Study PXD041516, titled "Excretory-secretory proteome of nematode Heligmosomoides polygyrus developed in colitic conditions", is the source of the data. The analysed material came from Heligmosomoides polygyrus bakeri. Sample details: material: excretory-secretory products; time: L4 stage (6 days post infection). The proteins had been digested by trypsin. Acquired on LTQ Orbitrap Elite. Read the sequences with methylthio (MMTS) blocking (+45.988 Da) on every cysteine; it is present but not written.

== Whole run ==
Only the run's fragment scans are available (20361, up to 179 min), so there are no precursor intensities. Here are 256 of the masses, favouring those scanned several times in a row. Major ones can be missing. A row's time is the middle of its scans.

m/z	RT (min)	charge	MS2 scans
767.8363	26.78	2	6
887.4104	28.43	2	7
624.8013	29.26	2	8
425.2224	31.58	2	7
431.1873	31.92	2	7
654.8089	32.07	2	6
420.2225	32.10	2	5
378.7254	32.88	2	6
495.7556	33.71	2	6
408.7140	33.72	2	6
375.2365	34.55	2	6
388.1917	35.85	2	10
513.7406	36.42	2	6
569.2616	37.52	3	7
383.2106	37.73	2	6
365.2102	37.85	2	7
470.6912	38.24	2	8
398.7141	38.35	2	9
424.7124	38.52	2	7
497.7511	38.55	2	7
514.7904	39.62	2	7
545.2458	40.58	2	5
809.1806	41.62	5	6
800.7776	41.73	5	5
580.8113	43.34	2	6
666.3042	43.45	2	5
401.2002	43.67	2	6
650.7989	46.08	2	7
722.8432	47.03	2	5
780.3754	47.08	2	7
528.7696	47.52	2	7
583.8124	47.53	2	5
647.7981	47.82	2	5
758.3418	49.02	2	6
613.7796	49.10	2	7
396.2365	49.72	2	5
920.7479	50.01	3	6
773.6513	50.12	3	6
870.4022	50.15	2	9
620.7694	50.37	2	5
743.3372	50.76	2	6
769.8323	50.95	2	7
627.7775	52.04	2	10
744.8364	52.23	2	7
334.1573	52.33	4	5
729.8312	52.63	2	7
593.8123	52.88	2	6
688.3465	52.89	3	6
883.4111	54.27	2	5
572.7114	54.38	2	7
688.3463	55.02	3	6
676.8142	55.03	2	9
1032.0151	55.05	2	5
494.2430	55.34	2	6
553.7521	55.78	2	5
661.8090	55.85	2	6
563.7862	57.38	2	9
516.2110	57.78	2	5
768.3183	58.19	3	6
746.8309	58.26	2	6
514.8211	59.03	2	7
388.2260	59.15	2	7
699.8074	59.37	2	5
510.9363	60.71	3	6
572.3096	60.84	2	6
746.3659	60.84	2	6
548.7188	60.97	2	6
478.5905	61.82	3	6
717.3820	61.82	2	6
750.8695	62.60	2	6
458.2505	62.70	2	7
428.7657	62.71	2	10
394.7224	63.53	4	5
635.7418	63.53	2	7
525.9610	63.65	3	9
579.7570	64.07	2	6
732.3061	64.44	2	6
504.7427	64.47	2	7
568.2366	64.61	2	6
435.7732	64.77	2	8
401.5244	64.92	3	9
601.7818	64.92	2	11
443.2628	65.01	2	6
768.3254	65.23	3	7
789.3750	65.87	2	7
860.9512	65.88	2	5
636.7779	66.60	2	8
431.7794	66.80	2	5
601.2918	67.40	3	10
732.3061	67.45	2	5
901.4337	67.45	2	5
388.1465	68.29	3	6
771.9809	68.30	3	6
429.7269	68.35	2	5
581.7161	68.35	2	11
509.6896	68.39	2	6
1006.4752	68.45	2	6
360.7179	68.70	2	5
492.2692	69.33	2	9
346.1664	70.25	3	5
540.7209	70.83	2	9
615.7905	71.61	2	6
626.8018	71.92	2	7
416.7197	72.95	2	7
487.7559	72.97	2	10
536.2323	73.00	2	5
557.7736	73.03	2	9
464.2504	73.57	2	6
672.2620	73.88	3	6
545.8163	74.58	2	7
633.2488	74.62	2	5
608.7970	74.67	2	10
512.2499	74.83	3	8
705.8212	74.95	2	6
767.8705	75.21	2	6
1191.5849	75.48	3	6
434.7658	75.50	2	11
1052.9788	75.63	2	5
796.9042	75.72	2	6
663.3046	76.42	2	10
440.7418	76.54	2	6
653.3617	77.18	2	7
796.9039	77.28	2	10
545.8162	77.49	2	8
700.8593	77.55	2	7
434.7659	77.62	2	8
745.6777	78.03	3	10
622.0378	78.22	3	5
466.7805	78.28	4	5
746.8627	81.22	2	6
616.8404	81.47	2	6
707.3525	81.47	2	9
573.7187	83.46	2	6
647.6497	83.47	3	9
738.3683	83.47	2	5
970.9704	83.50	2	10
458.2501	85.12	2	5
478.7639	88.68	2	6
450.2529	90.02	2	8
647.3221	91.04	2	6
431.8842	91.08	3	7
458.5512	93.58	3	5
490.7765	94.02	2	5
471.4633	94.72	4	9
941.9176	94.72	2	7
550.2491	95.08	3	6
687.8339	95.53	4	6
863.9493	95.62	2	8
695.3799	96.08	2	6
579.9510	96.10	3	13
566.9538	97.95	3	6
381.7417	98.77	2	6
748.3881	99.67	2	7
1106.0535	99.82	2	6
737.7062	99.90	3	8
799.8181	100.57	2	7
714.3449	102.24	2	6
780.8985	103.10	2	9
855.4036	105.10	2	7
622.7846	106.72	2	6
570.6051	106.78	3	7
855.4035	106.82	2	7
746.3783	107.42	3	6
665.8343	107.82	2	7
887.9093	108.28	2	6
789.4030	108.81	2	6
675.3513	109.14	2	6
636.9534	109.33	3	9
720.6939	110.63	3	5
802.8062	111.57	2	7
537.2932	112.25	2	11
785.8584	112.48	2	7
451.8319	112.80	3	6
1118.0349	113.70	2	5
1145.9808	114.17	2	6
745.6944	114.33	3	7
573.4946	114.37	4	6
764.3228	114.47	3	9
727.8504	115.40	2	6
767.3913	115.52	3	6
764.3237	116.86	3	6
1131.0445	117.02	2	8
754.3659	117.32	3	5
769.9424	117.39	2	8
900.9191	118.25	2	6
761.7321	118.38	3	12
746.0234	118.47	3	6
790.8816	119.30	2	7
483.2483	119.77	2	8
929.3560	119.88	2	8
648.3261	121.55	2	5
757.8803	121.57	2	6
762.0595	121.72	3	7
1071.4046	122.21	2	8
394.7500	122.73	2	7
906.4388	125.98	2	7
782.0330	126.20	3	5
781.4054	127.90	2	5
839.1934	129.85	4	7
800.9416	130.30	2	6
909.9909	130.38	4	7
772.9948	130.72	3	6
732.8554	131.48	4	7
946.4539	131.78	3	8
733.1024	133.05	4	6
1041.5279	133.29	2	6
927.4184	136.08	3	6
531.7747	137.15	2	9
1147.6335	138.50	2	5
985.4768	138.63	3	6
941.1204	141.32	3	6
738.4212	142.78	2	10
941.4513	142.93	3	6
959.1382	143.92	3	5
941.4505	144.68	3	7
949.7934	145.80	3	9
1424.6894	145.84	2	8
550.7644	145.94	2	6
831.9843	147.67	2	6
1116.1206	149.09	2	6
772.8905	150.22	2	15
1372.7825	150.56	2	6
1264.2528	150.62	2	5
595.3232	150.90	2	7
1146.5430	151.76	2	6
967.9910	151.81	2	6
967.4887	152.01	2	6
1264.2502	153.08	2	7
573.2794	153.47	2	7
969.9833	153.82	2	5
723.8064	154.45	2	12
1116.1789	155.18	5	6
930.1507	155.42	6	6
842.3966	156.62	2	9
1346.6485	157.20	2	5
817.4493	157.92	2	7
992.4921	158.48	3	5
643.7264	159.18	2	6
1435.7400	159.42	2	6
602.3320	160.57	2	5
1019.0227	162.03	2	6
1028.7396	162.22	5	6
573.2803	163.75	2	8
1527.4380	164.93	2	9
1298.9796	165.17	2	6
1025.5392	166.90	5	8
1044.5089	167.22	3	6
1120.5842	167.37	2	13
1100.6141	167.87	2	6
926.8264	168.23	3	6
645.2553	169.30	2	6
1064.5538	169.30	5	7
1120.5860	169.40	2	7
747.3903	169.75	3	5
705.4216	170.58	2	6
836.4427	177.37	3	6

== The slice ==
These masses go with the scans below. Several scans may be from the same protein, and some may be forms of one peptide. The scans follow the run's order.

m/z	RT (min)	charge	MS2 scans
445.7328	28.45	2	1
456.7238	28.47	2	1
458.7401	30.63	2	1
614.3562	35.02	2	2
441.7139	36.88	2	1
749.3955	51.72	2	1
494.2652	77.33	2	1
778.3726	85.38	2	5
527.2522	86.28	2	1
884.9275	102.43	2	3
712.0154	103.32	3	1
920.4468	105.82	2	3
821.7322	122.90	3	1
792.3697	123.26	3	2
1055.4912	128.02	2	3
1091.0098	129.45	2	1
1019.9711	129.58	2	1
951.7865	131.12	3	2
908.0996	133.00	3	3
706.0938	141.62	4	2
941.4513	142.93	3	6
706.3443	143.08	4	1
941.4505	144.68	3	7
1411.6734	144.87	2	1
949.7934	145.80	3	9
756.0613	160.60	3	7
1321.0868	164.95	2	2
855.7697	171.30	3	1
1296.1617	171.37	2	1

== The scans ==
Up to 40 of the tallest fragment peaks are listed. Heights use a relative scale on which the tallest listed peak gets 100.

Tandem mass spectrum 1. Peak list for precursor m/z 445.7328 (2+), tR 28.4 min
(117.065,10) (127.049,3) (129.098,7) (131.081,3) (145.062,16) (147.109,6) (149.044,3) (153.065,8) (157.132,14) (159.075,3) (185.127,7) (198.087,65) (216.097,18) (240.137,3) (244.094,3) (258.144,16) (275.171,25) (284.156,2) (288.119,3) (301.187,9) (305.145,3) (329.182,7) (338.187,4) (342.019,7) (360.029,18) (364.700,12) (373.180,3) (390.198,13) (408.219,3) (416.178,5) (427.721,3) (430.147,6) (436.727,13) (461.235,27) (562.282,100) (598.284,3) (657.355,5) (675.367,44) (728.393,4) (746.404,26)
Sequences that fit:
1) GSALTADQK, probability 99%
Ions assigned:
275.171	y2 +QK
390.198	y3 +D
461.235	y4 +A
562.282	y5 +T
675.367	y6 +L
338.187	y6^2
746.404	y7 +A
145.062	b2 +GS
216.097	b3 +A
329.182	b4 +L
258.144	y2-17
657.355	y6-18
728.393	y7-18
364.700	y7-18^2
408.219	y8-18^2
127.049	b2-18
198.087	b3-18
598.284	b7-18
117.065	a2
301.187	a4
436.727	precursor-18^2
131.081	int(SA-28)
157.132	int(AL-28)
159.075	int(SA)
185.127	int(AL)
244.094	int(DQ)
288.119	int(TAD)
416.178	int(TADQ)

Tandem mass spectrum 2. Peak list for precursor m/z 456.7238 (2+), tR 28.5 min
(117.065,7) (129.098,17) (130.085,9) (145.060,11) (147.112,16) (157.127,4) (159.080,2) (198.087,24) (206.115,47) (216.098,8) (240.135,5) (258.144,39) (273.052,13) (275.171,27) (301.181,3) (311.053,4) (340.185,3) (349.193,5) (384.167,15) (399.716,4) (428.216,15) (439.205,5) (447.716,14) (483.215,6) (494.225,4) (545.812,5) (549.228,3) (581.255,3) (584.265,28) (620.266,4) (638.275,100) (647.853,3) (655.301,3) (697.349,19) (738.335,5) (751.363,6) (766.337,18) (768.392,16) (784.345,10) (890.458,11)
Compared with scan 1, this peptide measures about 21.98 Da heavier. Shared peaks include scan 1's b2, b3 and y2. Shifted by that mass: scan 1's y4 to 483.215, y5 to 584.265, y6 to 697.349, y7 to 768.392.
Sequences that fit:
1) GSALTADQK + a sodium ion in place of a proton (+21.982 Da) (site open), probability 90%
Ions assigned:
147.112	y1 +K
275.171	y2 +Q
483.215	y4 +AD[Cation:Na]
584.265	y5 +T
697.349	y6 +L
768.392	y7 +A
428.216	y8^2 +S
145.060	b2 +GS
216.098	b3 +A
638.275	b7
766.337	b8 +Q
130.085	y1-17
258.144	y2-17
751.363	y7-17
198.087	b3-18
620.266	b7-18
117.065	a2
738.335	a8
447.716	precursor-18^2

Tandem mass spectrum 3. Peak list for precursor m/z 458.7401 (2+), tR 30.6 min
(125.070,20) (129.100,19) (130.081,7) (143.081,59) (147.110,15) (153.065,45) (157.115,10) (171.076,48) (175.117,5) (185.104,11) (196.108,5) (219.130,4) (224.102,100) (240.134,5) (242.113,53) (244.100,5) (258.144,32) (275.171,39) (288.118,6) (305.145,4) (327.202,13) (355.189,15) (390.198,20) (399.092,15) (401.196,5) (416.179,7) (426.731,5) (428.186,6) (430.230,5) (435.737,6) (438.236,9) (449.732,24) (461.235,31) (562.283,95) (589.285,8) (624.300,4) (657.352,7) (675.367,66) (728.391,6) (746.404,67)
Compared with scan 1, this peptide measures about 26.01 Da heavier. Shared peaks include that scan's y2, y3, y4, y5, y6 and y7. Moved by the same mass: that scan's b2 to 171.076, b3 to 242.113.
Sequences that fit:
1) [Delta:H(2)C(2)]-GSALTADQK, probability 90%
Ions assigned:
275.171	y2 +QK
390.198	y3 +D
461.235	y4 +A
562.283	y5 +T
675.367	y6 +L
746.404	y7 +A
171.076	b2 +[Delta:H(2)C(2)]-GS
242.113	b3 +A
258.144	y2-17
657.352	y6-18
728.391	y7-18
153.065	b2-18
224.102	b3-18
438.236	b5-18
624.300	b7-18
143.081	a2
449.732	precursor-18^2
288.118	int(TAD)
416.179	int(TADQ)

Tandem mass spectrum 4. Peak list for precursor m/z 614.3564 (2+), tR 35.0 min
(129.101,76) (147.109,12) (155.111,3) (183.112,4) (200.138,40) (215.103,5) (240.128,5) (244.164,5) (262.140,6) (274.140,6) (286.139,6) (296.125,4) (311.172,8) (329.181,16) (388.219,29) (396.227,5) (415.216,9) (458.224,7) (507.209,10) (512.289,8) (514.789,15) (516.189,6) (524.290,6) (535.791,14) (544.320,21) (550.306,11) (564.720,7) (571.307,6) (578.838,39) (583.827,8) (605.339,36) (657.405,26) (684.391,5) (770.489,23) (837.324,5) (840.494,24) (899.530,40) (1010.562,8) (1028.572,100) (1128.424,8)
Sequences that fit: no confident match

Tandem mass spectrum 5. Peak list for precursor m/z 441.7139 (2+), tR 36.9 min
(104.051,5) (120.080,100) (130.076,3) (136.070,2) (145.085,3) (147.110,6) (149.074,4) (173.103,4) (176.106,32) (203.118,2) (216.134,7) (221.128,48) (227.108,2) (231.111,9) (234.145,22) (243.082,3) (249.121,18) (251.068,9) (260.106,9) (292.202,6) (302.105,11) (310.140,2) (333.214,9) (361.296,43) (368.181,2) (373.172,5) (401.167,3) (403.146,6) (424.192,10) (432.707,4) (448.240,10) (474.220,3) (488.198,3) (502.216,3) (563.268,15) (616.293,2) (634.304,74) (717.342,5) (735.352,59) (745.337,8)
Sequences that fit:
1) FTADDVSK, probability 99%
Ions assigned:
234.145	y2 +SK
333.214	y3 +V
448.240	y4 +D
563.268	y5 +D
634.304	y6 +A
735.352	y7 +T
368.181	y7^2
249.121	b2 +FT
216.134	y2-18
616.293	y6-18
717.342	y7-18
231.111	b2-18
221.128	a2
432.707	precursor-18^2
401.167	int(ADDV)
403.146	int(TADD)
120.080	imm(F)

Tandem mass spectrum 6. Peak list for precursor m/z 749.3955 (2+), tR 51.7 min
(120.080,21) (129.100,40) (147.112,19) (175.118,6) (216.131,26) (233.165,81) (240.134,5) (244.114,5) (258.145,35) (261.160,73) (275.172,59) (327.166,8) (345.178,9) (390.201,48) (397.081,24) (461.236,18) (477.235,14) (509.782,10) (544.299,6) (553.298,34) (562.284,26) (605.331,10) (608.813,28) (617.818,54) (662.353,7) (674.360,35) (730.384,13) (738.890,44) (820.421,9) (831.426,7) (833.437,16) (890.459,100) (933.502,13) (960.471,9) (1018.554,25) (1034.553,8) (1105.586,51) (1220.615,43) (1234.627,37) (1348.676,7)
Sequences that fit:
1) FLESKGSALTADQK isolated at M+3, probability 99%
Ions assigned:
147.112	y1 +K
275.172	y2 +Q
461.236	y4 +AD
562.284	y5 +T
833.437	y8 +SAL
890.459	y9 +G
1018.554	y10 +K
509.782	y10^2
1234.627	y12 +ES
617.818	y12^2
674.360	y13^2 +L
261.160	b2 +FL
390.201	b3 +E
477.235	b4 +S
605.331	b5 +K
662.353	b6 +G
820.421	b8 +SA
933.502	b9 +L
1034.553	b10 +T
1105.586	b11 +A
553.298	b11^2
1220.615	b12 +D
1348.676	b13 +Q
258.145	y2-17
608.813	y12-18^2
233.165	a2
738.890	precursor-18^2
327.166	int(ESK-18)
345.178	int(ESK)
120.080	imm(F)

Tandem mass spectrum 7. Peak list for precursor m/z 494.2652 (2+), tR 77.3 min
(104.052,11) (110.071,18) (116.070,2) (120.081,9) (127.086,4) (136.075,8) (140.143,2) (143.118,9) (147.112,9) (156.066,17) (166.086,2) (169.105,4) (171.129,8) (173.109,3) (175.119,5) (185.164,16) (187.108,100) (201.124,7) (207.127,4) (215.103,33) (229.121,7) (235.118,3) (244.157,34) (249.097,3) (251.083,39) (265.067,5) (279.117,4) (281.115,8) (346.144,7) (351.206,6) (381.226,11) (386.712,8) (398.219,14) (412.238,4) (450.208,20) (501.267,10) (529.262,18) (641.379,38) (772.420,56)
Sequences that fit:
1) DVMFLHPK isolated at M+1, probability 75%
Ions assigned:
147.112	y1 +K
381.226	y3 +HP
641.379	y5 +FL
772.420	y6 +M
386.712	y6^2
215.103	b2 +DV
346.144	b3 +M
187.108	a2
235.118	int(HP)
279.117	int(MF)
398.219	int(FLH)
529.262	int(MFLH)
104.052	imm(M)
110.071	imm(H)
120.081	imm(F)

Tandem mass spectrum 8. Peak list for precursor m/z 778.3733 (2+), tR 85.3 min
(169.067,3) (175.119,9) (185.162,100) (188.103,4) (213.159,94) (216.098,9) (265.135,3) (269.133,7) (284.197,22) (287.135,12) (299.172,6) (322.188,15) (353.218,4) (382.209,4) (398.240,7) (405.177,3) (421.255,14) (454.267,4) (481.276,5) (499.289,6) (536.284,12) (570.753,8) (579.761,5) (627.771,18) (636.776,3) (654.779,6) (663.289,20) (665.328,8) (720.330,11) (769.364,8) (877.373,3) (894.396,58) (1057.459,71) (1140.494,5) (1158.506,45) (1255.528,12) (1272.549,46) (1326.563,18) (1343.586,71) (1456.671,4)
Sequences that fit:
1) VLANTYDNEDVFR, probability 99%
Ions assigned:
175.119	y1 +R
322.188	y2 +F
421.255	y3 +V
536.284	y4 +D
665.328	y5 +E
894.396	y7 +DN
1057.459	y8 +Y
1158.506	y9 +T
579.761	y9^2
1272.549	y10 +N
636.776	y10^2
1343.586	y11 +A
1456.671	y12 +L
213.159	b2 +VL
284.197	b3 +A
398.240	b4 +N
499.289	b5 +T
877.373	y7-17
1140.494	y9-18
570.753	y9-18^2
1255.528	y10-17
627.771	y10-18^2
1326.563	y11-17
663.289	y11-18^2
720.330	y12-17^2
481.276	b5-18
185.162	a2
769.364	precursor-18^2
188.103	int(NT-28)
216.098	int(NT)
287.135	int(ANT)
299.172	int(LAN)

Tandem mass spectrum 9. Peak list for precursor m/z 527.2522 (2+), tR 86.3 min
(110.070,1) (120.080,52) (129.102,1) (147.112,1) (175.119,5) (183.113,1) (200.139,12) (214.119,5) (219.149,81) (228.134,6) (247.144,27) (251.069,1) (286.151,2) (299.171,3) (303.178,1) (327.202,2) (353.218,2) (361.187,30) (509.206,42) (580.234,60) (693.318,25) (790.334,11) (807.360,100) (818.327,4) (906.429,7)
Sequences that fit:
1) FVNLAGCQR, probability 99%
Ions assigned:
175.119	y1 +R
303.178	y2 +Q
580.234	y5 +AGC
693.318	y6 +L
807.360	y7 +N
906.429	y8 +V
247.144	b2 +FV
361.187	b3 +N
286.151	y2-17
790.334	y7-17
219.149	a2
200.139	int(NL-28)
214.119	int(VN)
228.134	int(NL)
299.171	int(NLA)
327.202	int(VNL)
120.080	imm(F)

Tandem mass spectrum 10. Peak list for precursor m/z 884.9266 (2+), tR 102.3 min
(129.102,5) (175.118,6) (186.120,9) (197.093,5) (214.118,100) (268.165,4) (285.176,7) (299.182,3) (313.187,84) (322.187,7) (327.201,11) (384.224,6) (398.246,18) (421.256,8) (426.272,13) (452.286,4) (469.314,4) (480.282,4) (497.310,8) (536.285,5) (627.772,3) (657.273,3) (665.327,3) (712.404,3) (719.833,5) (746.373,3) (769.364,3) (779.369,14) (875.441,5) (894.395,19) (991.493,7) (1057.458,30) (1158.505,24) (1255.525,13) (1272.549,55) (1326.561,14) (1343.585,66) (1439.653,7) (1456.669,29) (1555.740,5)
Relative to scan 8, the neutral mass is about 213.11 Da heavier. Shared peaks include scan 8's y4, y5, y7, y8, y9, y10, y11 and y12. Moved by the same mass: scan 8's b2 to 426.272 (b4 here), b3 to 497.310 (b5 here), b5 to 712.404 (b7 here).
Sequences that fit:
1) VNVLANTYDNEDVFR, probability 99%
Ions assigned:
175.118	y1 +R
322.187	y2 +F
421.256	y3 +V
536.285	y4 +D
665.327	y5 +E
779.369	y6 +N
894.395	y7 +D
1057.458	y8 +Y
1158.505	y9 +T
1272.549	y10 +N
1343.585	y11 +A
1456.669	y12 +L
1555.740	y13 +V
214.118	b2 +VN
313.187	b3 +V
426.272	b4 +L
497.310	b5 +A
712.404	b7 +NT
1255.525	y10-17
627.772	y10-18^2
1326.561	y11-17
1439.653	y12-17
719.833	y12-18^2
769.364	y13-18^2
197.093	b2-17
480.282	b5-17
469.314	a5
327.201	int(NVL)

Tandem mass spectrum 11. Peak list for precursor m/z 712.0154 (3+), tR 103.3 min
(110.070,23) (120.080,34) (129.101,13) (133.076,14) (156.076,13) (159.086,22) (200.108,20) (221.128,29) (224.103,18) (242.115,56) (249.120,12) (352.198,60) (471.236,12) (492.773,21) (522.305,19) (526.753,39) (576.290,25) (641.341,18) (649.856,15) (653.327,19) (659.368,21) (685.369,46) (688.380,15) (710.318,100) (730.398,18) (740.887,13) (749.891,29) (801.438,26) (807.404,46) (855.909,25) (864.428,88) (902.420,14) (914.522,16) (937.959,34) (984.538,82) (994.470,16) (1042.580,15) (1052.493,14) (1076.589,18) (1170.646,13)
Sequences that fit:
1) GTTFNDEAQQQLAAHGLPHV, probability 99%
Ions assigned:
352.198	y3 +PHV
522.305	y5 +GL
659.368	y6 +H
730.398	y7 +A
801.438	y8 +A
914.522	y9 +L
1042.580	y10 +Q
1170.646	y11 +Q
649.856	y12^2 +Q
685.369	y13^2 +A
749.891	y14^2 +E
807.404	y15^2 +D
864.428	y16^2 +N
937.959	y17^2 +F
641.341	y12-17^2
740.887	y14-18^2
855.909	y16-17^2
242.115	b3-18
110.070	imm(H)
120.080	imm(F)

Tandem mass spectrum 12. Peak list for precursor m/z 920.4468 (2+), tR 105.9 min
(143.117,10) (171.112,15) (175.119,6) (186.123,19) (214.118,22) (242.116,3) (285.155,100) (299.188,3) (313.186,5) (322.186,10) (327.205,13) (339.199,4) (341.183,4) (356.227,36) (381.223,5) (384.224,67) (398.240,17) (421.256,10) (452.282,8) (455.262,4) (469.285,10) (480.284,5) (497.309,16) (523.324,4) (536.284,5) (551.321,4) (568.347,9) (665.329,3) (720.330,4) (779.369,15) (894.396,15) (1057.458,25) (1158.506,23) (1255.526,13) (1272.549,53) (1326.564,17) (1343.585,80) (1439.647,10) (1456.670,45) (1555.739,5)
Compared with scan 10, the neutral mass is about 71.04 Da heavier. Recurring here: scan 10's y6, y7, y8, y9, y10, y11, y12 and y13. Moved by the same mass: that scan's b2 to 285.155 (b3 here), b3 to 384.224 (b4 here), b4 to 497.309 (b5 here), b5 to 568.347 (b6 here).
Sequences that fit:
1) AVNVLANTYDNEDVFR, probability 99%
Ions assigned:
175.119	y1 +R
322.186	y2 +F
421.256	y3 +V
536.284	y4 +D
665.329	y5 +E
779.369	y6 +N
894.396	y7 +D
1057.458	y8 +Y
1158.506	y9 +T
1272.549	y10 +N
1343.585	y11 +A
1456.670	y12 +L
1555.739	y13 +V
171.112	b2 +AV
285.155	b3 +N
384.224	b4 +V
497.309	b5 +L
568.347	b6 +A
1255.526	y10-17
1326.564	y11-17
1439.647	y12-17
720.330	y12-17^2
480.284	b5-17
551.321	b6-17
143.117	a2
356.227	a4
186.123	int(VN-28)
214.118	int(VN)
313.186	int(VNV)
327.205	int(NVL)
398.240	int(NVLA)

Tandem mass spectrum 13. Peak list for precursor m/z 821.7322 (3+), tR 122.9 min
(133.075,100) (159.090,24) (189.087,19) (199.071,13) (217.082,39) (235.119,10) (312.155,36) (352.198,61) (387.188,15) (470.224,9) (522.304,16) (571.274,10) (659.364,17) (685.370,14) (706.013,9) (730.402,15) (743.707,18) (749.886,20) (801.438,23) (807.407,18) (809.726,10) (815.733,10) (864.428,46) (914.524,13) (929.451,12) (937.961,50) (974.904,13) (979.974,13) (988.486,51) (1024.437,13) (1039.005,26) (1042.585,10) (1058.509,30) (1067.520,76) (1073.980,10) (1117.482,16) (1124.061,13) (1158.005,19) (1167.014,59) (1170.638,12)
Against scan 11, the neutral mass is about 329.15 Da heavier. The peaks in common include that scan's y9, y10, y11, y13^2, y14^2, y15^2, y16^2 and y17^2.
Sequences that fit:
1) DTLGTTFNDEAQQQLAAHGLPHV, probability 99%
Ions assigned:
352.198	y3 +PHV
522.304	y5 +GL
659.364	y6 +H
730.402	y7 +A
801.438	y8 +A
914.524	y9 +L
1042.585	y10 +Q
1170.638	y11 +Q
685.370	y13^2 +AQ
749.886	y14^2 +E
807.407	y15^2 +D
864.428	y16^2 +N
937.961	y17^2 +F
988.486	y18^2 +T
1039.005	y19^2 +T
1067.520	y20^2 +G
1124.061	y21^2 +L
217.082	b2 +DT
387.188	b4 +LG
929.451	y17-17^2
979.974	y18-17^2
1058.509	y20-18^2
199.071	b2-18
312.155	b3-18
470.224	b5-18
571.274	b6-18
189.087	a2
815.733	precursor-18^3
235.119	int(PH)

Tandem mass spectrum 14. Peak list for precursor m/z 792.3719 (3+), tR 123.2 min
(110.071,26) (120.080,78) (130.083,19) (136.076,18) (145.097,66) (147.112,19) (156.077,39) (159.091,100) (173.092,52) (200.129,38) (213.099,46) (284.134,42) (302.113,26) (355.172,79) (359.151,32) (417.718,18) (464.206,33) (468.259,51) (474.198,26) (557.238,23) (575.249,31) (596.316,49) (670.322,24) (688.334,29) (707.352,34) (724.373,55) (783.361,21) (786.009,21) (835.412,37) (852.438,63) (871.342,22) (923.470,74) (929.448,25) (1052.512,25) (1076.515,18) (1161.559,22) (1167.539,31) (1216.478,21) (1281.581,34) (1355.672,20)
Sequences that fit:
1) TAWDTLGTTFNDEAQQQLAAHG, probability 99%
Ions assigned:
213.099	y2 +HG
284.134	y3 +A
355.172	y4 +A
468.259	y5 +L
596.316	y6 +Q
724.373	y7 +Q
852.438	y8 +Q
923.470	y9 +A
1052.512	y10 +E
1167.539	y11 +D
1281.581	y12 +N
173.092	b2 +TA
474.198	b4 +WD
575.249	b5 +T
688.334	b6 +L
707.352	y7-17
835.412	y8-17
557.238	b5-18
670.322	b6-18
1076.515	b10-18
145.097	a2
302.113	int(WD)
110.071	imm(H)
120.080	imm(F)
159.091	imm(W)

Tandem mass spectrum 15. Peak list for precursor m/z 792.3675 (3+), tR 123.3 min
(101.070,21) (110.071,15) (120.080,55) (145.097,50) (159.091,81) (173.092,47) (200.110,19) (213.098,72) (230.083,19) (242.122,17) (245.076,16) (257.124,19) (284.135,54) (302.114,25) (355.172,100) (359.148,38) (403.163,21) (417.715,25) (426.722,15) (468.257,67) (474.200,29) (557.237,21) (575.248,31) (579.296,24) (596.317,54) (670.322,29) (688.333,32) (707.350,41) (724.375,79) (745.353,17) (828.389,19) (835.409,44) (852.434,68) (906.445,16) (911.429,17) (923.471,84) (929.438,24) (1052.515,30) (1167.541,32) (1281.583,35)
Same precursor as scan 14 and at about the same time. Shared peaks include scan 14's y5, y6, y7, y8, y9, y10, y11 and y12.
Sequences that fit:
1) TAWDTLGTTFNDEAQQQLAAHG, probability 99%
Ions assigned:
213.098	y2 +HG
284.135	y3 +A
355.172	y4 +A
468.257	y5 +L
596.317	y6 +Q
724.375	y7 +Q
852.434	y8 +Q
426.722	y8^2
923.471	y9 +A
1052.515	y10 +E
1167.541	y11 +D
1281.583	y12 +N
173.092	b2 +TA
474.200	b4 +WD
575.248	b5 +T
688.333	b6 +L
745.353	b7 +G
707.350	y7-17
835.409	y8-17
906.445	y9-17
557.237	b5-18
670.322	b6-18
828.389	b8-18
929.438	b9-18
145.097	a2
245.076	int(DE)
257.124	int(QQ)
302.114	int(WD)
403.163	int(WDT)
101.070	imm(Q)
110.071	imm(H)
120.080	imm(F)
159.091	imm(W)

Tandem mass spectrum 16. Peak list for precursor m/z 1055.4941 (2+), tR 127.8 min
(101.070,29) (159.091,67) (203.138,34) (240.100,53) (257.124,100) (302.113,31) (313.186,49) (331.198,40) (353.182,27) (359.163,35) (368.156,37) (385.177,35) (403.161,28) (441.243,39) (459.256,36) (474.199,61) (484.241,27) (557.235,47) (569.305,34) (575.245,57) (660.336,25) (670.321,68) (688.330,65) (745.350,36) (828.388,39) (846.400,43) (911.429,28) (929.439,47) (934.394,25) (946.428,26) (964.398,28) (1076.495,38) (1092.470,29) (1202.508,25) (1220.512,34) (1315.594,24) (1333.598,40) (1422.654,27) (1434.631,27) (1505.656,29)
Relative to scan 15, this peptide measures about 265.11 Da lighter. Shared peaks include scan 15's b4, b5, b6 and b7.
Sequences that fit:
1) TAWDTLGTTFNDEAQQQLA, probability 90%
Ions assigned:
203.138	y2 +LA
331.198	y3 +Q
459.256	y4 +Q
1422.654	y13
474.199	b4
575.245	b5 +T
688.330	b6 +L
745.350	b7 +G
846.400	b8 +T
313.186	y3-18
441.243	y4-18
557.235	b5-18
670.321	b6-18
828.388	b8-18
929.439	b9-18
1076.495	b10-18
1505.656	b14-18
660.336	a6
257.124	int(QQ)
302.113	int(WD)
403.161	int(WDT)
101.070	imm(Q)
159.091	imm(W)

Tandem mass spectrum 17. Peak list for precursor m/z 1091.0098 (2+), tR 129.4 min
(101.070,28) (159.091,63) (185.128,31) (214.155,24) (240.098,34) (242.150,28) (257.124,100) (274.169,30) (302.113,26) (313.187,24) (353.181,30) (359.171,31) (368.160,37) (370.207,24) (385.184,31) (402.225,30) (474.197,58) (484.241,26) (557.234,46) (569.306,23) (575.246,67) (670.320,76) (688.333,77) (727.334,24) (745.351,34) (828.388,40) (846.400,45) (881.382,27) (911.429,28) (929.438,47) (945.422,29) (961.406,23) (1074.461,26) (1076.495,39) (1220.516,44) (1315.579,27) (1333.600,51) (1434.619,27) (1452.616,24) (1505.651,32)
Relative to scan 16, this peptide measures about 71.03 Da heavier. Shared peaks include that scan's b4, b5, b6, b7 and b8.
Sequences that fit:
1) TAWDTLGTTFNDEAQQQLAA, probability 90%
Ions assigned:
359.171	b3 +TAW
474.197	b4 +D
575.246	b5 +T
688.333	b6 +L
745.351	b7 +G
846.400	b8 +T
1452.616	b13
557.234	b5-18
670.320	b6-18
727.334	b7-18
828.388	b8-18
929.438	b9-18
1076.495	b10-18
1434.619	b13-18
1505.651	b14-18
185.128	int(LA)
214.155	int(QL-28)
242.150	int(QL)
257.124	int(QQ)
302.113	int(WD)
313.187	int(QLA)
370.207	int(QQL)
385.184	int(QQQ)
101.070	imm(Q)
159.091	imm(W)

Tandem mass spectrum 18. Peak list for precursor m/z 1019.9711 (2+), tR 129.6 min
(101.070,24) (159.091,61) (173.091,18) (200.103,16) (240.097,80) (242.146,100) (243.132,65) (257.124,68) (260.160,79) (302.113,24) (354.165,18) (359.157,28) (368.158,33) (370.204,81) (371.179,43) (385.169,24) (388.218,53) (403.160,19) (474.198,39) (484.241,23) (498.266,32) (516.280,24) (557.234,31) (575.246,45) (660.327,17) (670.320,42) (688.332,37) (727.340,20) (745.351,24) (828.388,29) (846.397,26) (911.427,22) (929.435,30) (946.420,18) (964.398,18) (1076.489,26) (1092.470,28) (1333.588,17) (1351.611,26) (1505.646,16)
Against scan 16, this peptide measures about 71.05 Da lighter. Recurring here: that scan's b4, b5, b6, b7 and b8. Shifted by that mass: scan 16's y3 to 260.160 (y2 here), y4 to 388.218 (y3 here), y13 to 1351.611 (y12 here).
Sequences that fit:
1) TAWDTLGTTFNDEAQQQL, probability 99%
Ions assigned:
260.160	y2 +QL
388.218	y3 +Q
516.280	y4 +Q
1351.611	y12
173.091	b2 +TA
474.198	b4 +WD
575.246	b5 +T
688.332	b6 +L
745.351	b7 +G
846.397	b8 +T
243.132	y2-17
498.266	y4-18
557.234	b5-18
670.320	b6-18
727.340	b7-18
828.388	b8-18
929.435	b9-18
1505.646	b14-18
200.103	int(AQ)
257.124	int(QQ)
302.113	int(WD)
403.160	int(WDT)
101.070	imm(Q)
159.091	imm(W)

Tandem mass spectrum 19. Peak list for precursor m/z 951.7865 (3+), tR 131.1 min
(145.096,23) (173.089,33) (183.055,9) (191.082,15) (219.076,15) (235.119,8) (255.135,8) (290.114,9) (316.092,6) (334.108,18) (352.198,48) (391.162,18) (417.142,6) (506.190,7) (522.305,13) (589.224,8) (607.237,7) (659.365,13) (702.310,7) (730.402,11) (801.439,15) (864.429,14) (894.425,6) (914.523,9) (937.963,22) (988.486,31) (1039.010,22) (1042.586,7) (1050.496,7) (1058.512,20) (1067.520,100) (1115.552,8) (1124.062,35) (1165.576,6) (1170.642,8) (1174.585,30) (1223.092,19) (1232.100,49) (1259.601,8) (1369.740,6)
Compared with scan 13, the neutral mass is about 390.16 Da heavier. Recurring here: that scan's y10, y11, y16^2, y17^2, y18^2, y19^2, y20^2 and y21^2. Moved by the same mass: that scan's b2 to 607.237 (b5 here).
Sequences that fit:
1) TAW[Dioxidation]DTLGTTFNDEAQQQLAAHGLPHV, probability 90%
Ions assigned:
352.198	y3 +PHV
522.305	y5 +GL
659.365	y6 +H
730.402	y7 +A
801.439	y8 +A
914.523	y9 +L
1042.586	y10 +Q
1170.642	y11 +Q
1369.740	y13 +AQ
864.429	y16^2 +NDE
937.963	y17^2 +F
988.486	y18^2 +T
1039.010	y19^2 +T
1067.520	y20^2 +G
1124.062	y21^2 +L
1174.585	y22^2 +T
1232.100	y23^2 +D
894.425	y24^3 +W[Dioxidation]
391.162	b3 +TAW[Dioxidation]
506.190	b4 +D
607.237	b5 +T
1058.512	y20-18^2
1115.552	y21-17^2
1165.576	y22-18^2
1223.092	y23-18^2
589.224	b5-18
702.310	b6-18
145.096	a2
235.119	int(PH)
290.114	int(AW[Dioxidation])

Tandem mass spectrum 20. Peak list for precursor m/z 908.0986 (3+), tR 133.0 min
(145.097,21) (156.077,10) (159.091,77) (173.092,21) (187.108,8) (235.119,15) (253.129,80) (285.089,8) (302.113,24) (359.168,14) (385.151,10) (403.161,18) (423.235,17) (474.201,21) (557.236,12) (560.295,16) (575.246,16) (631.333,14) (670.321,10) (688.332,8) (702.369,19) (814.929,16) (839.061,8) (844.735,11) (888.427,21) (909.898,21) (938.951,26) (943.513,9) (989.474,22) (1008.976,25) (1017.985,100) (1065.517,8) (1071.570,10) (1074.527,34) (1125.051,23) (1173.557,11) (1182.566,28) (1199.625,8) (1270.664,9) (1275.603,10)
Against scan 14, the neutral mass is about 347.18 Da heavier. Shared peaks include scan 14's b2, b4, b5 and b6. Shifted by that mass: scan 14's y6 to 943.513 (y9 here), y7 to 1071.570 (y10 here), y8 to 1199.625 (y11 here), y9 to 1270.664 (y12 here).
Sequences that fit:
1) TAWDTLGTTFNDEAQQQLAAHGLPH, probability 99%
Ions assigned:
156.077	y1 +H
253.129	y2 +P
423.235	y4 +GL
560.295	y5 +H
631.333	y6 +A
702.369	y7 +A
943.513	y9 +QL
1071.570	y10 +Q
1199.625	y11 +Q
1270.664	y12 +A
888.427	y16^2
938.951	y17^2 +T
989.474	y18^2 +T
1017.985	y19^2 +G
1074.527	y20^2 +L
1125.051	y21^2 +T
1182.566	y22^2 +D
1275.603	y23^2 +W
173.092	b2 +TA
359.168	b3 +W
474.201	b4 +D
575.246	b5 +T
688.332	b6 +L
235.119	y2-18
1008.976	y19-18^2
1065.517	y20-18^2
1173.557	y22-18^2
557.236	b5-18
670.321	b6-18
145.097	a2
302.113	int(WD)
385.151	int(WDT-18)
403.161	int(WDT)
159.091	imm(W)

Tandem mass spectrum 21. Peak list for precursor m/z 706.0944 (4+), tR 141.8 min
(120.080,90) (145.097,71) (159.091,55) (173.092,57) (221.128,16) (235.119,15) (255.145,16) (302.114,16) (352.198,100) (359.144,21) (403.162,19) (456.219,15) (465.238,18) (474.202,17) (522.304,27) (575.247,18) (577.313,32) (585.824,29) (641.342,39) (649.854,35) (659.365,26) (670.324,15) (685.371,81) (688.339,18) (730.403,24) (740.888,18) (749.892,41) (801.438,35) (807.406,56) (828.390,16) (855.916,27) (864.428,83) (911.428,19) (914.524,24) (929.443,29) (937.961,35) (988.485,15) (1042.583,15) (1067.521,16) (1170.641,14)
Compared with scan 19, the neutral mass is about 31.99 Da lighter. Shared peaks include that scan's y8, y9, y10, y11, y16^2, y17^2, y18^2 and y20^2. Moved by the same mass: scan 19's b4 to 474.202, b5 to 575.247.
Sequences that fit:
1) TAWDTLGTTFNDEAQQQLAAHGLPHV, probability 99%
Ions assigned:
255.145	y2 +HV
352.198	y3 +P
522.304	y5 +GL
659.365	y6 +H
730.403	y7 +A
801.438	y8 +A
914.524	y9 +L
1042.583	y10 +Q
1170.641	y11 +Q
585.824	y11^2
649.854	y12^2 +Q
685.371	y13^2 +A
749.892	y14^2 +E
807.406	y15^2 +D
864.428	y16^2 +N
937.961	y17^2 +F
988.485	y18^2 +T
1067.521	y20^2 +GT
173.092	b2 +TA
474.202	b4 +WD
575.247	b5 +T
577.313	y11-17^2
641.342	y12-17^2
740.888	y14-18^2
855.916	y16-17^2
670.324	b6-18
828.390	b8-18
929.443	b9-18
145.097	a2
235.119	int(PH)
302.114	int(WD)
403.162	int(WDT)
456.219	int(AQQQ)
120.080	imm(F)
159.091	imm(W)

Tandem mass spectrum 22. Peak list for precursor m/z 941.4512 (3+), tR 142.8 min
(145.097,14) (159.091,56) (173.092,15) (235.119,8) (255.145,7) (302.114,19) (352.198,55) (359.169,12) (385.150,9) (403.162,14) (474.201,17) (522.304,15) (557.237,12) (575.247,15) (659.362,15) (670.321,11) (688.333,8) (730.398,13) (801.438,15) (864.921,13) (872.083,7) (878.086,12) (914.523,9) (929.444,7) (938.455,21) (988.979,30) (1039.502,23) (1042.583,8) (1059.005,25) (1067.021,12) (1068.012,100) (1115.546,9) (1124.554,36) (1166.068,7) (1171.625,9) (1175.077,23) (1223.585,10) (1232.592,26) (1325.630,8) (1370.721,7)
Against scan 21, the neutral mass is about 0.98 Da heavier. The peaks in common include scan 21's y2, y3, y5, y6, y7, y8, y9 and y10. Moved by the same mass, divided by the ion's charge: that scan's y11 to 1171.625, y16^2 to 864.921, y17^2 to 938.455, y18^2 to 988.979, y20^2 to 1068.012.
Sequences that fit:
1) TAWDTLGTTFNDEAQQ[Deamidated]QLAAHGLPHV, probability 85%
2) TAWDTLGTTFNDEAQ[Deamidated]QQLAAHGLPHV, probability 5%
3) TAWDTLGTTFNDEAQQQ[Deamidated]LAAHGLPHV, probability 5%
Too few site-determining ions to place the modification firmly.
Ions assigned for the leading candidate:
255.145	y2 +HV
352.198	y3 +P
522.304	y5 +GL
659.362	y6 +H
730.398	y7 +A
801.438	y8 +A
914.523	y9 +L
1042.583	y10 +Q
1171.625	y11 +Q[Deamidated]
1370.721	y13 +AQ
864.921	y16^2 +NDE
938.455	y17^2 +F
988.979	y18^2 +T
1039.502	y19^2 +T
1068.012	y20^2 +G
1124.554	y21^2 +L
1175.077	y22^2 +T
1232.592	y23^2 +D
1325.630	y24^2 +W
173.092	b2 +TA
359.169	b3 +W
474.201	b4 +D
575.247	b5 +T
688.333	b6 +L
1059.005	y20-18^2
1115.546	y21-18^2
1166.068	y22-18^2
1223.585	y23-18^2
557.237	b5-18
670.321	b6-18
929.444	b9-18
145.097	a2
235.119	int(PH)
302.114	int(WD)
385.150	int(WDT-18)
403.162	int(WDT)
159.091	imm(W)

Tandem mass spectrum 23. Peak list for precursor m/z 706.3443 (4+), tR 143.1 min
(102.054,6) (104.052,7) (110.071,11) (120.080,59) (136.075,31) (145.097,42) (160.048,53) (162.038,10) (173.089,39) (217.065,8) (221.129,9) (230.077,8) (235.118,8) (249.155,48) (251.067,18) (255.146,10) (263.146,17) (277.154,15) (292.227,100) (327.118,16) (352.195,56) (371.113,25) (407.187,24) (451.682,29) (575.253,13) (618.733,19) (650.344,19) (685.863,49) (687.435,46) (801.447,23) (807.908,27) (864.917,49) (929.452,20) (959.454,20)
Sequences that fit:
1) TAWDTLGTTFNDEAQ[Deamidated]QQLAAHGLPHV, probability 30%
2) TAWDTLGTTFNDEAQQ[Deamidated]QLAAHGLPHV, probability 25%
3) TAWDTLGTTFNDEAQQQ[Deamidated]LAAHGLPHV, probability 25%
Too few site-determining ions to place the modification firmly.
Ions assigned for the leading candidate:
255.146	y2 +HV
352.195	y3 +P
801.447	y8
650.344	y12^2
685.863	y13^2 +A
807.908	y15^2 +DE
864.917	y16^2 +N
173.089	b2 +TA
575.253	b5 +WDT
929.452	b9-18
145.097	a2
230.077	int(ND)
235.118	int(PH)
102.054	imm(E)
110.071	imm(H)
120.080	imm(F)

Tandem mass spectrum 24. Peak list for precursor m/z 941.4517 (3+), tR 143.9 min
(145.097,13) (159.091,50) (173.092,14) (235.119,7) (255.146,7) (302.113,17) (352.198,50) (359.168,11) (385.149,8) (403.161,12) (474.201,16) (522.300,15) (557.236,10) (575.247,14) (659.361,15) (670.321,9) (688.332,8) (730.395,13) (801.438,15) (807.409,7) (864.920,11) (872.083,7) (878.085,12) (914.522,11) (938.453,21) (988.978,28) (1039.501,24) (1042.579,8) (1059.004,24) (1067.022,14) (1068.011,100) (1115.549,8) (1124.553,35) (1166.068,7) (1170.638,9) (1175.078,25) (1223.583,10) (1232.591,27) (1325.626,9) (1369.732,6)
The same precursor as scan 22. A modification may sit on another residue here, which would move the fragments between the two sites. Shared peaks include scan 22's y17^2, y18^2, y19^2, y20^2, y21^2, y22^2, y23^2 and y24^2.
Sequences that fit:
1) TAWDTLGTTFN[Deamidated]DEAQQQLAAHGLPHV, probability 95%
Ions assigned:
255.146	y2 +HV
352.198	y3 +P
522.300	y5 +GL
659.361	y6 +H
730.395	y7 +A
801.438	y8 +A
914.522	y9 +L
1042.579	y10 +Q
1170.638	y11 +Q
1369.732	y13 +AQ
807.409	y15^2 +DE
864.920	y16^2 +N[Deamidated]
938.453	y17^2 +F
988.978	y18^2 +T
1039.501	y19^2 +T
1068.011	y20^2 +G
1124.553	y21^2 +L
1175.078	y22^2 +T
1232.591	y23^2 +D
1325.626	y24^2 +W
173.092	b2 +TA
359.168	b3 +W
474.201	b4 +D
575.247	b5 +T
688.332	b6 +L
1059.004	y20-18^2
1115.549	y21-18^2
1166.068	y22-18^2
1223.583	y23-18^2
557.236	b5-18
670.321	b6-18
145.097	a2
235.119	int(PH)
302.113	int(WD)
385.149	int(WDT-18)
403.161	int(WDT)
159.091	imm(W)

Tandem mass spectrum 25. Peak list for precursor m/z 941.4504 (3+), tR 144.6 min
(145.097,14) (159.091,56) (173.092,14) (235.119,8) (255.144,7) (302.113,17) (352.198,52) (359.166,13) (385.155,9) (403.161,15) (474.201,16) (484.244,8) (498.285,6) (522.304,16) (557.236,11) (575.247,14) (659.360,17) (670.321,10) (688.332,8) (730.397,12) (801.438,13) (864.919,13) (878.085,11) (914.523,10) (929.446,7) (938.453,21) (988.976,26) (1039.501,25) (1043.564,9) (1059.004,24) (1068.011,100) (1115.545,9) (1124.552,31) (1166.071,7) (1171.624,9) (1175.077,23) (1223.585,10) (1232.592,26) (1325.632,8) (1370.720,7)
Same precursor as scan 22, but 2 min later. A modification may sit on another residue here, which would move the fragments between the two sites. Recurring here: that scan's y17^2, y18^2, y19^2, y20^2, y21^2, y22^2, y23^2 and y24^2.
Sequences that fit:
1) TAWDTLGTTFNDEAQQQ[Deamidated]LAAHGLPHV, probability 95%
2) TAWDTLGTTFNDEAQQ[Deamidated]QLAAHGLPHV, probability 5%
Too few site-determining ions to place the modification firmly.
Ions assigned for the leading candidate:
255.144	y2 +HV
352.198	y3 +P
522.304	y5 +GL
659.360	y6 +H
730.397	y7 +A
801.438	y8 +A
914.523	y9 +L
1043.564	y10 +Q[Deamidated]
1171.624	y11 +Q
1370.720	y13 +AQ
864.919	y16^2 +NDE
938.453	y17^2 +F
988.976	y18^2 +T
1039.501	y19^2 +T
1068.011	y20^2 +G
1124.552	y21^2 +L
1175.077	y22^2 +T
1232.592	y23^2 +D
1325.632	y24^2 +W
173.092	b2 +TA
474.201	b4 +WD
575.247	b5 +T
688.332	b6 +L
1059.004	y20-18^2
1115.545	y21-18^2
1166.071	y22-18^2
1223.585	y23-18^2
557.236	b5-18
670.321	b6-18
929.446	b9-18
145.097	a2
235.119	int(PH)
302.113	int(WD)
403.161	int(WDT)
159.091	imm(W)

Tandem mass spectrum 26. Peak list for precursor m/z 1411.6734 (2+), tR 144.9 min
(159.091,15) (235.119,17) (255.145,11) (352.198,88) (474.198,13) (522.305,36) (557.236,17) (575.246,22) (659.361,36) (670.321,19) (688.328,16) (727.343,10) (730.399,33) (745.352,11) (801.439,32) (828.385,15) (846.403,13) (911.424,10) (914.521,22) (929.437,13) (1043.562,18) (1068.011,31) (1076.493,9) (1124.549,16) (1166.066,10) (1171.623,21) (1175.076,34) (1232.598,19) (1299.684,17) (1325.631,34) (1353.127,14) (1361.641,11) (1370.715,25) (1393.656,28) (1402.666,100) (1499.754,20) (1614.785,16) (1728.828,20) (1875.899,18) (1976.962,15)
Same neutral mass as scan 22, in a different charge state, but 2 min later. A modification may sit on another residue here, which would move the fragments between the two sites. Shared peaks include that scan's y9, y11, y13, y20^2, y21^2, y22^2, y23^2 and y24^2.
Sequences that fit:
1) TAWDTLGTTFNDEAQQQ[Deamidated]LAAHGLPHV, probability 95%
2) TAWDTLGTTFNDEAQQ[Deamidated]QLAAHGLPHV, probability 5%
Too few site-determining ions to place the modification firmly.
Ions assigned for the leading candidate:
255.145	y2 +HV
352.198	y3 +P
522.305	y5 +GL
659.361	y6 +H
730.399	y7 +A
801.439	y8 +A
914.521	y9 +L
1043.562	y10 +Q[Deamidated]
1171.623	y11 +Q
1299.684	y12 +Q
1370.715	y13 +A
1499.754	y14 +E
1614.785	y15 +D
1728.828	y16 +N
1875.899	y17 +F
1976.962	y18 +T
1068.011	y20^2 +GT
1124.549	y21^2 +L
1175.076	y22^2 +T
1232.598	y23^2 +D
1325.631	y24^2 +W
474.198	b4
575.246	b5 +T
688.328	b6 +L
745.352	b7 +G
846.403	b8 +T
1353.127	b25^2
1166.066	y22-18^2
557.236	b5-18
670.321	b6-18
727.343	b7-18
828.385	b8-18
929.437	b9-18
1402.666	precursor-18^2
235.119	int(PH)
159.091	imm(W)

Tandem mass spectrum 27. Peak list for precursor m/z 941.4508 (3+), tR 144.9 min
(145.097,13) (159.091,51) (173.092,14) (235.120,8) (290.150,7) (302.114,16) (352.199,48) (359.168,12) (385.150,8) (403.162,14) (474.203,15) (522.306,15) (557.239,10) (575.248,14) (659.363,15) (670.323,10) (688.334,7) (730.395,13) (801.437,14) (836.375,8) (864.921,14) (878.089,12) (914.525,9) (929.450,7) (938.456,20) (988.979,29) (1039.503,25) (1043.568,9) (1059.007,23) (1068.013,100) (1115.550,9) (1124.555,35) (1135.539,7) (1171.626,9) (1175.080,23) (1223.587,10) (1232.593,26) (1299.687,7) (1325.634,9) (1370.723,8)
Same precursor as scan 25 and at about the same time. Shared peaks include scan 25's y17^2, y18^2, y19^2, y20^2, y21^2, y22^2, y23^2 and y24^2.
Sequences that fit:
1) TAWDTLGTTFNDEAQQQ[Deamidated]LAAHGLPHV, probability 90%
2) TAWDTLGTTFNDEAQQ[Deamidated]QLAAHGLPHV, probability 5%
Too few site-determining ions to place the modification firmly.
Ions assigned for the leading candidate:
352.199	y3 +PHV
522.306	y5 +GL
659.363	y6 +H
730.395	y7 +A
801.437	y8 +A
914.525	y9 +L
1043.568	y10 +Q[Deamidated]
1171.626	y11 +Q
1299.687	y12 +Q
1370.723	y13 +A
864.921	y16^2 +NDE
938.456	y17^2 +F
988.979	y18^2 +T
1039.503	y19^2 +T
1068.013	y20^2 +G
1124.555	y21^2 +L
1175.080	y22^2 +T
1232.593	y23^2 +D
1325.634	y24^2 +W
173.092	b2 +TA
359.168	b3 +W
474.203	b4 +D
575.248	b5 +T
688.334	b6 +L
1059.007	y20-18^2
1115.550	y21-18^2
1223.587	y23-18^2
557.239	b5-18
670.323	b6-18
145.097	a2
235.120	int(PH)
302.114	int(WD)
385.150	int(WDT-18)
403.162	int(WDT)
159.091	imm(W)

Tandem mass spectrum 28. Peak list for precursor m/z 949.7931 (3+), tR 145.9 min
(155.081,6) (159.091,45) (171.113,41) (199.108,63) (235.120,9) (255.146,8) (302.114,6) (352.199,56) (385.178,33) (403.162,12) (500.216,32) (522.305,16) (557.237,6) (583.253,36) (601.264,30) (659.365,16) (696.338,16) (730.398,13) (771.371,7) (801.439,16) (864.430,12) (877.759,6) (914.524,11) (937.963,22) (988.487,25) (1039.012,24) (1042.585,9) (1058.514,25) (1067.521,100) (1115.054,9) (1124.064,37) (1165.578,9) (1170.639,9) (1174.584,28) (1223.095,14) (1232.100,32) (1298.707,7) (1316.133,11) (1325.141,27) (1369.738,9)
Compared with scan 21, the neutral mass is about 26.01 Da heavier. Recurring here: scan 21's y8, y9, y10, y11, y16^2, y17^2, y18^2 and y20^2. Shifted by that mass: scan 21's b4 to 500.216, b5 to 601.264.
Sequences that fit:
1) [Delta:H(2)C(2)]-TAWDTLGTTFNDEAQQQLAAHGLPHV, probability 85%
Ions assigned:
255.146	y2 +HV
352.199	y3 +P
522.305	y5 +GL
659.365	y6 +H
730.398	y7 +A
801.439	y8 +A
914.524	y9 +L
1042.585	y10 +Q
1170.639	y11 +Q
1298.707	y12 +Q
1369.738	y13 +A
864.430	y16^2 +NDE
937.963	y17^2 +F
988.487	y18^2 +T
1039.012	y19^2 +T
1067.521	y20^2 +G
1124.064	y21^2 +L
1174.584	y22^2 +T
1232.100	y23^2 +D
1325.141	y24^2 +W
199.108	b2 +[Delta:H(2)C(2)]-TA
500.216	b4 +WD
601.264	b5 +T
771.371	b7 +LG
1058.514	y20-18^2
1115.054	y21-18^2
1165.578	y22-18^2
1223.095	y23-18^2
1316.133	y24-18^2
583.253	b5-18
696.338	b6-18
171.113	a2
235.120	int(PH)
302.114	int(WD)
403.162	int(WDT)
159.091	imm(W)

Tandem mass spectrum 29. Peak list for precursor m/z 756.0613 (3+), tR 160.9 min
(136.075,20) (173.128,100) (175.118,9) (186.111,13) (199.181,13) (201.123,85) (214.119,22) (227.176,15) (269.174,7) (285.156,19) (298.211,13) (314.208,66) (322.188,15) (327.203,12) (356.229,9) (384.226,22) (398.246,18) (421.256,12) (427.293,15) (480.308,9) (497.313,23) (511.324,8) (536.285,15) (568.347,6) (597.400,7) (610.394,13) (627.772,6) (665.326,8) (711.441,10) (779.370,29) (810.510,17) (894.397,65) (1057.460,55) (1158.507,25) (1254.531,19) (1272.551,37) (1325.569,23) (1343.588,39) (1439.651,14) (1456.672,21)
Relative to scan 12, this peptide measures about 426.28 Da heavier. Recurring here: scan 12's y5, y6, y7, y8, y9, y10, y11 and y12. Shifted by that mass: scan 12's b2 to 597.400 (b6 here), b3 to 711.441 (b7 here), b4 to 810.510 (b8 here).
Sequences that fit:
1) SILLAVNVLANTYDNEDVFR, probability 99%
Ions assigned:
175.118	y1 +R
322.188	y2 +F
421.256	y3 +V
536.285	y4 +D
665.326	y5 +E
779.370	y6 +N
894.397	y7 +D
1057.460	y8 +Y
1158.507	y9 +T
1272.551	y10 +N
1343.588	y11 +A
1456.672	y12 +L
201.123	b2 +SI
314.208	b3 +L
427.293	b4 +L
597.400	b6 +AV
711.441	b7 +N
810.510	b8 +V
1254.531	y10-18
627.772	y10-18^2
1325.569	y11-18
1439.651	y12-17
173.128	a2
199.181	int(IL-28)
214.119	int(VN)
227.176	int(IL)
285.156	int(AVN)
298.211	int(LLA)
327.203	int(NVL)
384.226	int(AVNV)
136.075	imm(Y)

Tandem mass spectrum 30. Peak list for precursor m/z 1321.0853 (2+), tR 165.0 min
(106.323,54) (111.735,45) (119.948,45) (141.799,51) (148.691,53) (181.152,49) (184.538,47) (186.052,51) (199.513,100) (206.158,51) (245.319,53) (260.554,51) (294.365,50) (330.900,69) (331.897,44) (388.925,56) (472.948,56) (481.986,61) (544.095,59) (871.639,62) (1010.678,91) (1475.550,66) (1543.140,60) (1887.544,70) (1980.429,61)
Sequences that fit: unidentified

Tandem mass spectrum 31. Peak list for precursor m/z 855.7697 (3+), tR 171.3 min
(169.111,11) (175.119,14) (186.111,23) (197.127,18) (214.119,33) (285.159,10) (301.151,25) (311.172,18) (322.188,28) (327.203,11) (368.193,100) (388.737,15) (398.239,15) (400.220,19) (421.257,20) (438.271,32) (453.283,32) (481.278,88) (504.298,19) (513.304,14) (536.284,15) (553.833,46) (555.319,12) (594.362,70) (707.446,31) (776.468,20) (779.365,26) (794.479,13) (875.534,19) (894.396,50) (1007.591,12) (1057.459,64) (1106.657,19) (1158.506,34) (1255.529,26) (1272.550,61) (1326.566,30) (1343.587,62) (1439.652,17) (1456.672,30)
Relative to scan 29, the neutral mass is about 299.13 Da heavier. Shared peaks include that scan's y4, y6, y7, y8, y9, y10, y11 and y12.
Sequences that fit:
1) QGNSILLAVNVLANTYDNEDVFR, probability 99%
Ions assigned:
175.119	y1 +R
322.188	y2 +F
421.257	y3 +V
536.284	y4 +D
779.365	y6 +NE
894.396	y7 +D
1057.459	y8 +Y
1158.506	y9 +T
1272.550	y10 +N
1343.587	y11 +A
1456.672	y12 +L
1255.529	y10-17
1326.566	y11-17
1439.652	y12-17
327.203	int(NVL)
398.239	int(LAVN)
400.220	int(LANT)

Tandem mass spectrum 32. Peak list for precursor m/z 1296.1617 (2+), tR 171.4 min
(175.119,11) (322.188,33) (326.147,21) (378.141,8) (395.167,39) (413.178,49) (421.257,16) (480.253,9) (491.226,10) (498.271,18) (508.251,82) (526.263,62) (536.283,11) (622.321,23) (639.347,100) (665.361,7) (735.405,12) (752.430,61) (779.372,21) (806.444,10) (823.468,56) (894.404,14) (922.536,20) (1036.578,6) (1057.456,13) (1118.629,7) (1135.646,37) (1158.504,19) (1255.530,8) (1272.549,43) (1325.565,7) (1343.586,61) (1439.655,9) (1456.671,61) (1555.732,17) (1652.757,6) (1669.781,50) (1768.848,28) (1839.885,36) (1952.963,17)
Against scan 31, the neutral mass is about 26.02 Da heavier. Shared peaks include scan 31's y3, y4, y6, y8, y9, y10, y11 and y12.
Sequences that fit:
1) [Delta:H(2)C(2)]-QGNSILLAVNVLANTYDNEDVFR, probability 90%
Ions assigned:
175.119	y1 +R
322.188	y2 +F
421.257	y3 +V
536.283	y4 +D
779.372	y6 +NE
1057.456	y8 +YD
1158.504	y9 +T
1272.549	y10 +N
1343.586	y11 +A
1456.671	y12 +L
1555.732	y13 +V
1669.781	y14 +N
1768.848	y15 +V
1839.885	y16 +A
1952.963	y17 +L
326.147	b3 +[Delta:H(2)C(2)]-QGN
413.178	b4 +S
526.263	b5 +I
639.347	b6 +L
752.430	b7 +L
823.468	b8 +A
922.536	b9 +V
1036.578	b10 +N
1135.646	b11 +V
1255.530	y10-17
1325.565	y11-18
1439.655	y12-17
1652.757	y14-17
395.167	b4-18
508.251	b5-18
622.321	b6-17
735.405	b7-17
806.444	b8-17
1118.629	b11-17
498.271	a5

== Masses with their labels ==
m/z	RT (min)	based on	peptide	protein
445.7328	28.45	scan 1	GSALTADQK	GLOBIN domain-containing protein (A0A183FC19)
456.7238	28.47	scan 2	GSALTADQK, carrying a sodium ion in place of a proton (+21.982 Da) at an undetermined site	GLOBIN domain-containing protein (A0A183FC19)
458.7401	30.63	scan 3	[Delta:H(2)C(2)]-GSALTADQK	GLOBIN domain-containing protein (A0A183FC19)
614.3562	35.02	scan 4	unknown	-
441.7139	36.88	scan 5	FTADDVSK	GLOBIN domain-containing protein (A0A183FC19)
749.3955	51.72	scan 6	FLESKGSALTADQK isolated at M+3	GLOBIN domain-containing protein (A0A183FC19)
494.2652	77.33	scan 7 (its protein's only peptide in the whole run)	DVMFLHPK isolated at M+1 (uncertain)	Methylmalonyl-CoA epimerase, mitochondrial (A0A183F608), if the peptide is right (rests on one peptide)
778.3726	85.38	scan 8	VLANTYDNEDVFR	GLOBIN domain-containing protein (A0A183FC19)
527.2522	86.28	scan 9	FVNLAGCQR	Cystatin domain-containing protein (A0A183G0P7)
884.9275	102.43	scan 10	VNVLANTYDNEDVFR	GLOBIN domain-containing protein (A0A183FC19)
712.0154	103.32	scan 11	GTTFNDEAQQQLAAHGLPHV	GLOBIN domain-containing protein (A0A183FC19)
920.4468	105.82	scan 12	AVNVLANTYDNEDVFR	GLOBIN domain-containing protein (A0A183FC19)
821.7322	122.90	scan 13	DTLGTTFNDEAQQQLAAHGLPHV	GLOBIN domain-containing protein (A0A183FC19)
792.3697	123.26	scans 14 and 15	TAWDTLGTTFNDEAQQQLAAHG	GLOBIN domain-containing protein (A0A183FC19)
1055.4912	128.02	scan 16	TAWDTLGTTFNDEAQQQLA	GLOBIN domain-containing protein (A0A183FC19)
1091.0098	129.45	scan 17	TAWDTLGTTFNDEAQQQLAA	GLOBIN domain-containing protein (A0A183FC19)
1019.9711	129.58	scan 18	TAWDTLGTTFNDEAQQQL	GLOBIN domain-containing protein (A0A183FC19)
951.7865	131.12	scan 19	TAW[Dioxidation]DTLGTTFNDEAQQQLAAHGLPHV	GLOBIN domain-containing protein (A0A183FC19)
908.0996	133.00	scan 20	TAWDTLGTTFNDEAQQQLAAHGLPH	GLOBIN domain-containing protein (A0A183FC19)
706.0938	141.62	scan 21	TAWDTLGTTFNDEAQQQLAAHGLPHV	GLOBIN domain-containing protein (A0A183FC19)
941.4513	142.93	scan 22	TAWDTLGTTFNDEAQQ[Deamidated]QLAAHGLPHV (site uncertain)	GLOBIN domain-containing protein (A0A183FC19)
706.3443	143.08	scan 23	TAWDTLGTTFNDEAQ[Deamidated]QQLAAHGLPHV (site uncertain)	GLOBIN domain-containing protein (A0A183FC19)
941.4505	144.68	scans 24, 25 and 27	TAWDTLGTTFN[Deamidated]DEAQQQLAAHGLPHV	GLOBIN domain-containing protein (A0A183FC19)
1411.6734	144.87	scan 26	TAWDTLGTTFNDEAQQQ[Deamidated]LAAHGLPHV (site uncertain)	GLOBIN domain-containing protein (A0A183FC19)
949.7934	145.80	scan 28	[Delta:H(2)C(2)]-TAWDTLGTTFNDEAQQQLAAHGLPHV	GLOBIN domain-containing protein (A0A183FC19)
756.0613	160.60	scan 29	SILLAVNVLANTYDNEDVFR	GLOBIN domain-containing protein (A0A183FC19)
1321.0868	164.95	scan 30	unknown	-
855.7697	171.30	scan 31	QGNSILLAVNVLANTYDNEDVFR	GLOBIN domain-containing protein (A0A183FC19)
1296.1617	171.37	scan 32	[Delta:H(2)C(2)]-QGNSILLAVNVLANTYDNEDVFR	GLOBIN domain-containing protein (A0A183FC19)

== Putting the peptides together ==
- Scans 1, 2, 3, 5, 6, 8, 10, 11, 12, 13, 14, 15, 16, 17, 18, 19, 20, 21, 22, 23, 24, 25, 26, 27, 28, 29, 31 and 32: 16 peptides of GLOBIN domain-containing protein (HPBE_LOCUS3712, A0A183FC19). These scans cover residues 53-60, 67-89 and 119-158 of its 158 residues.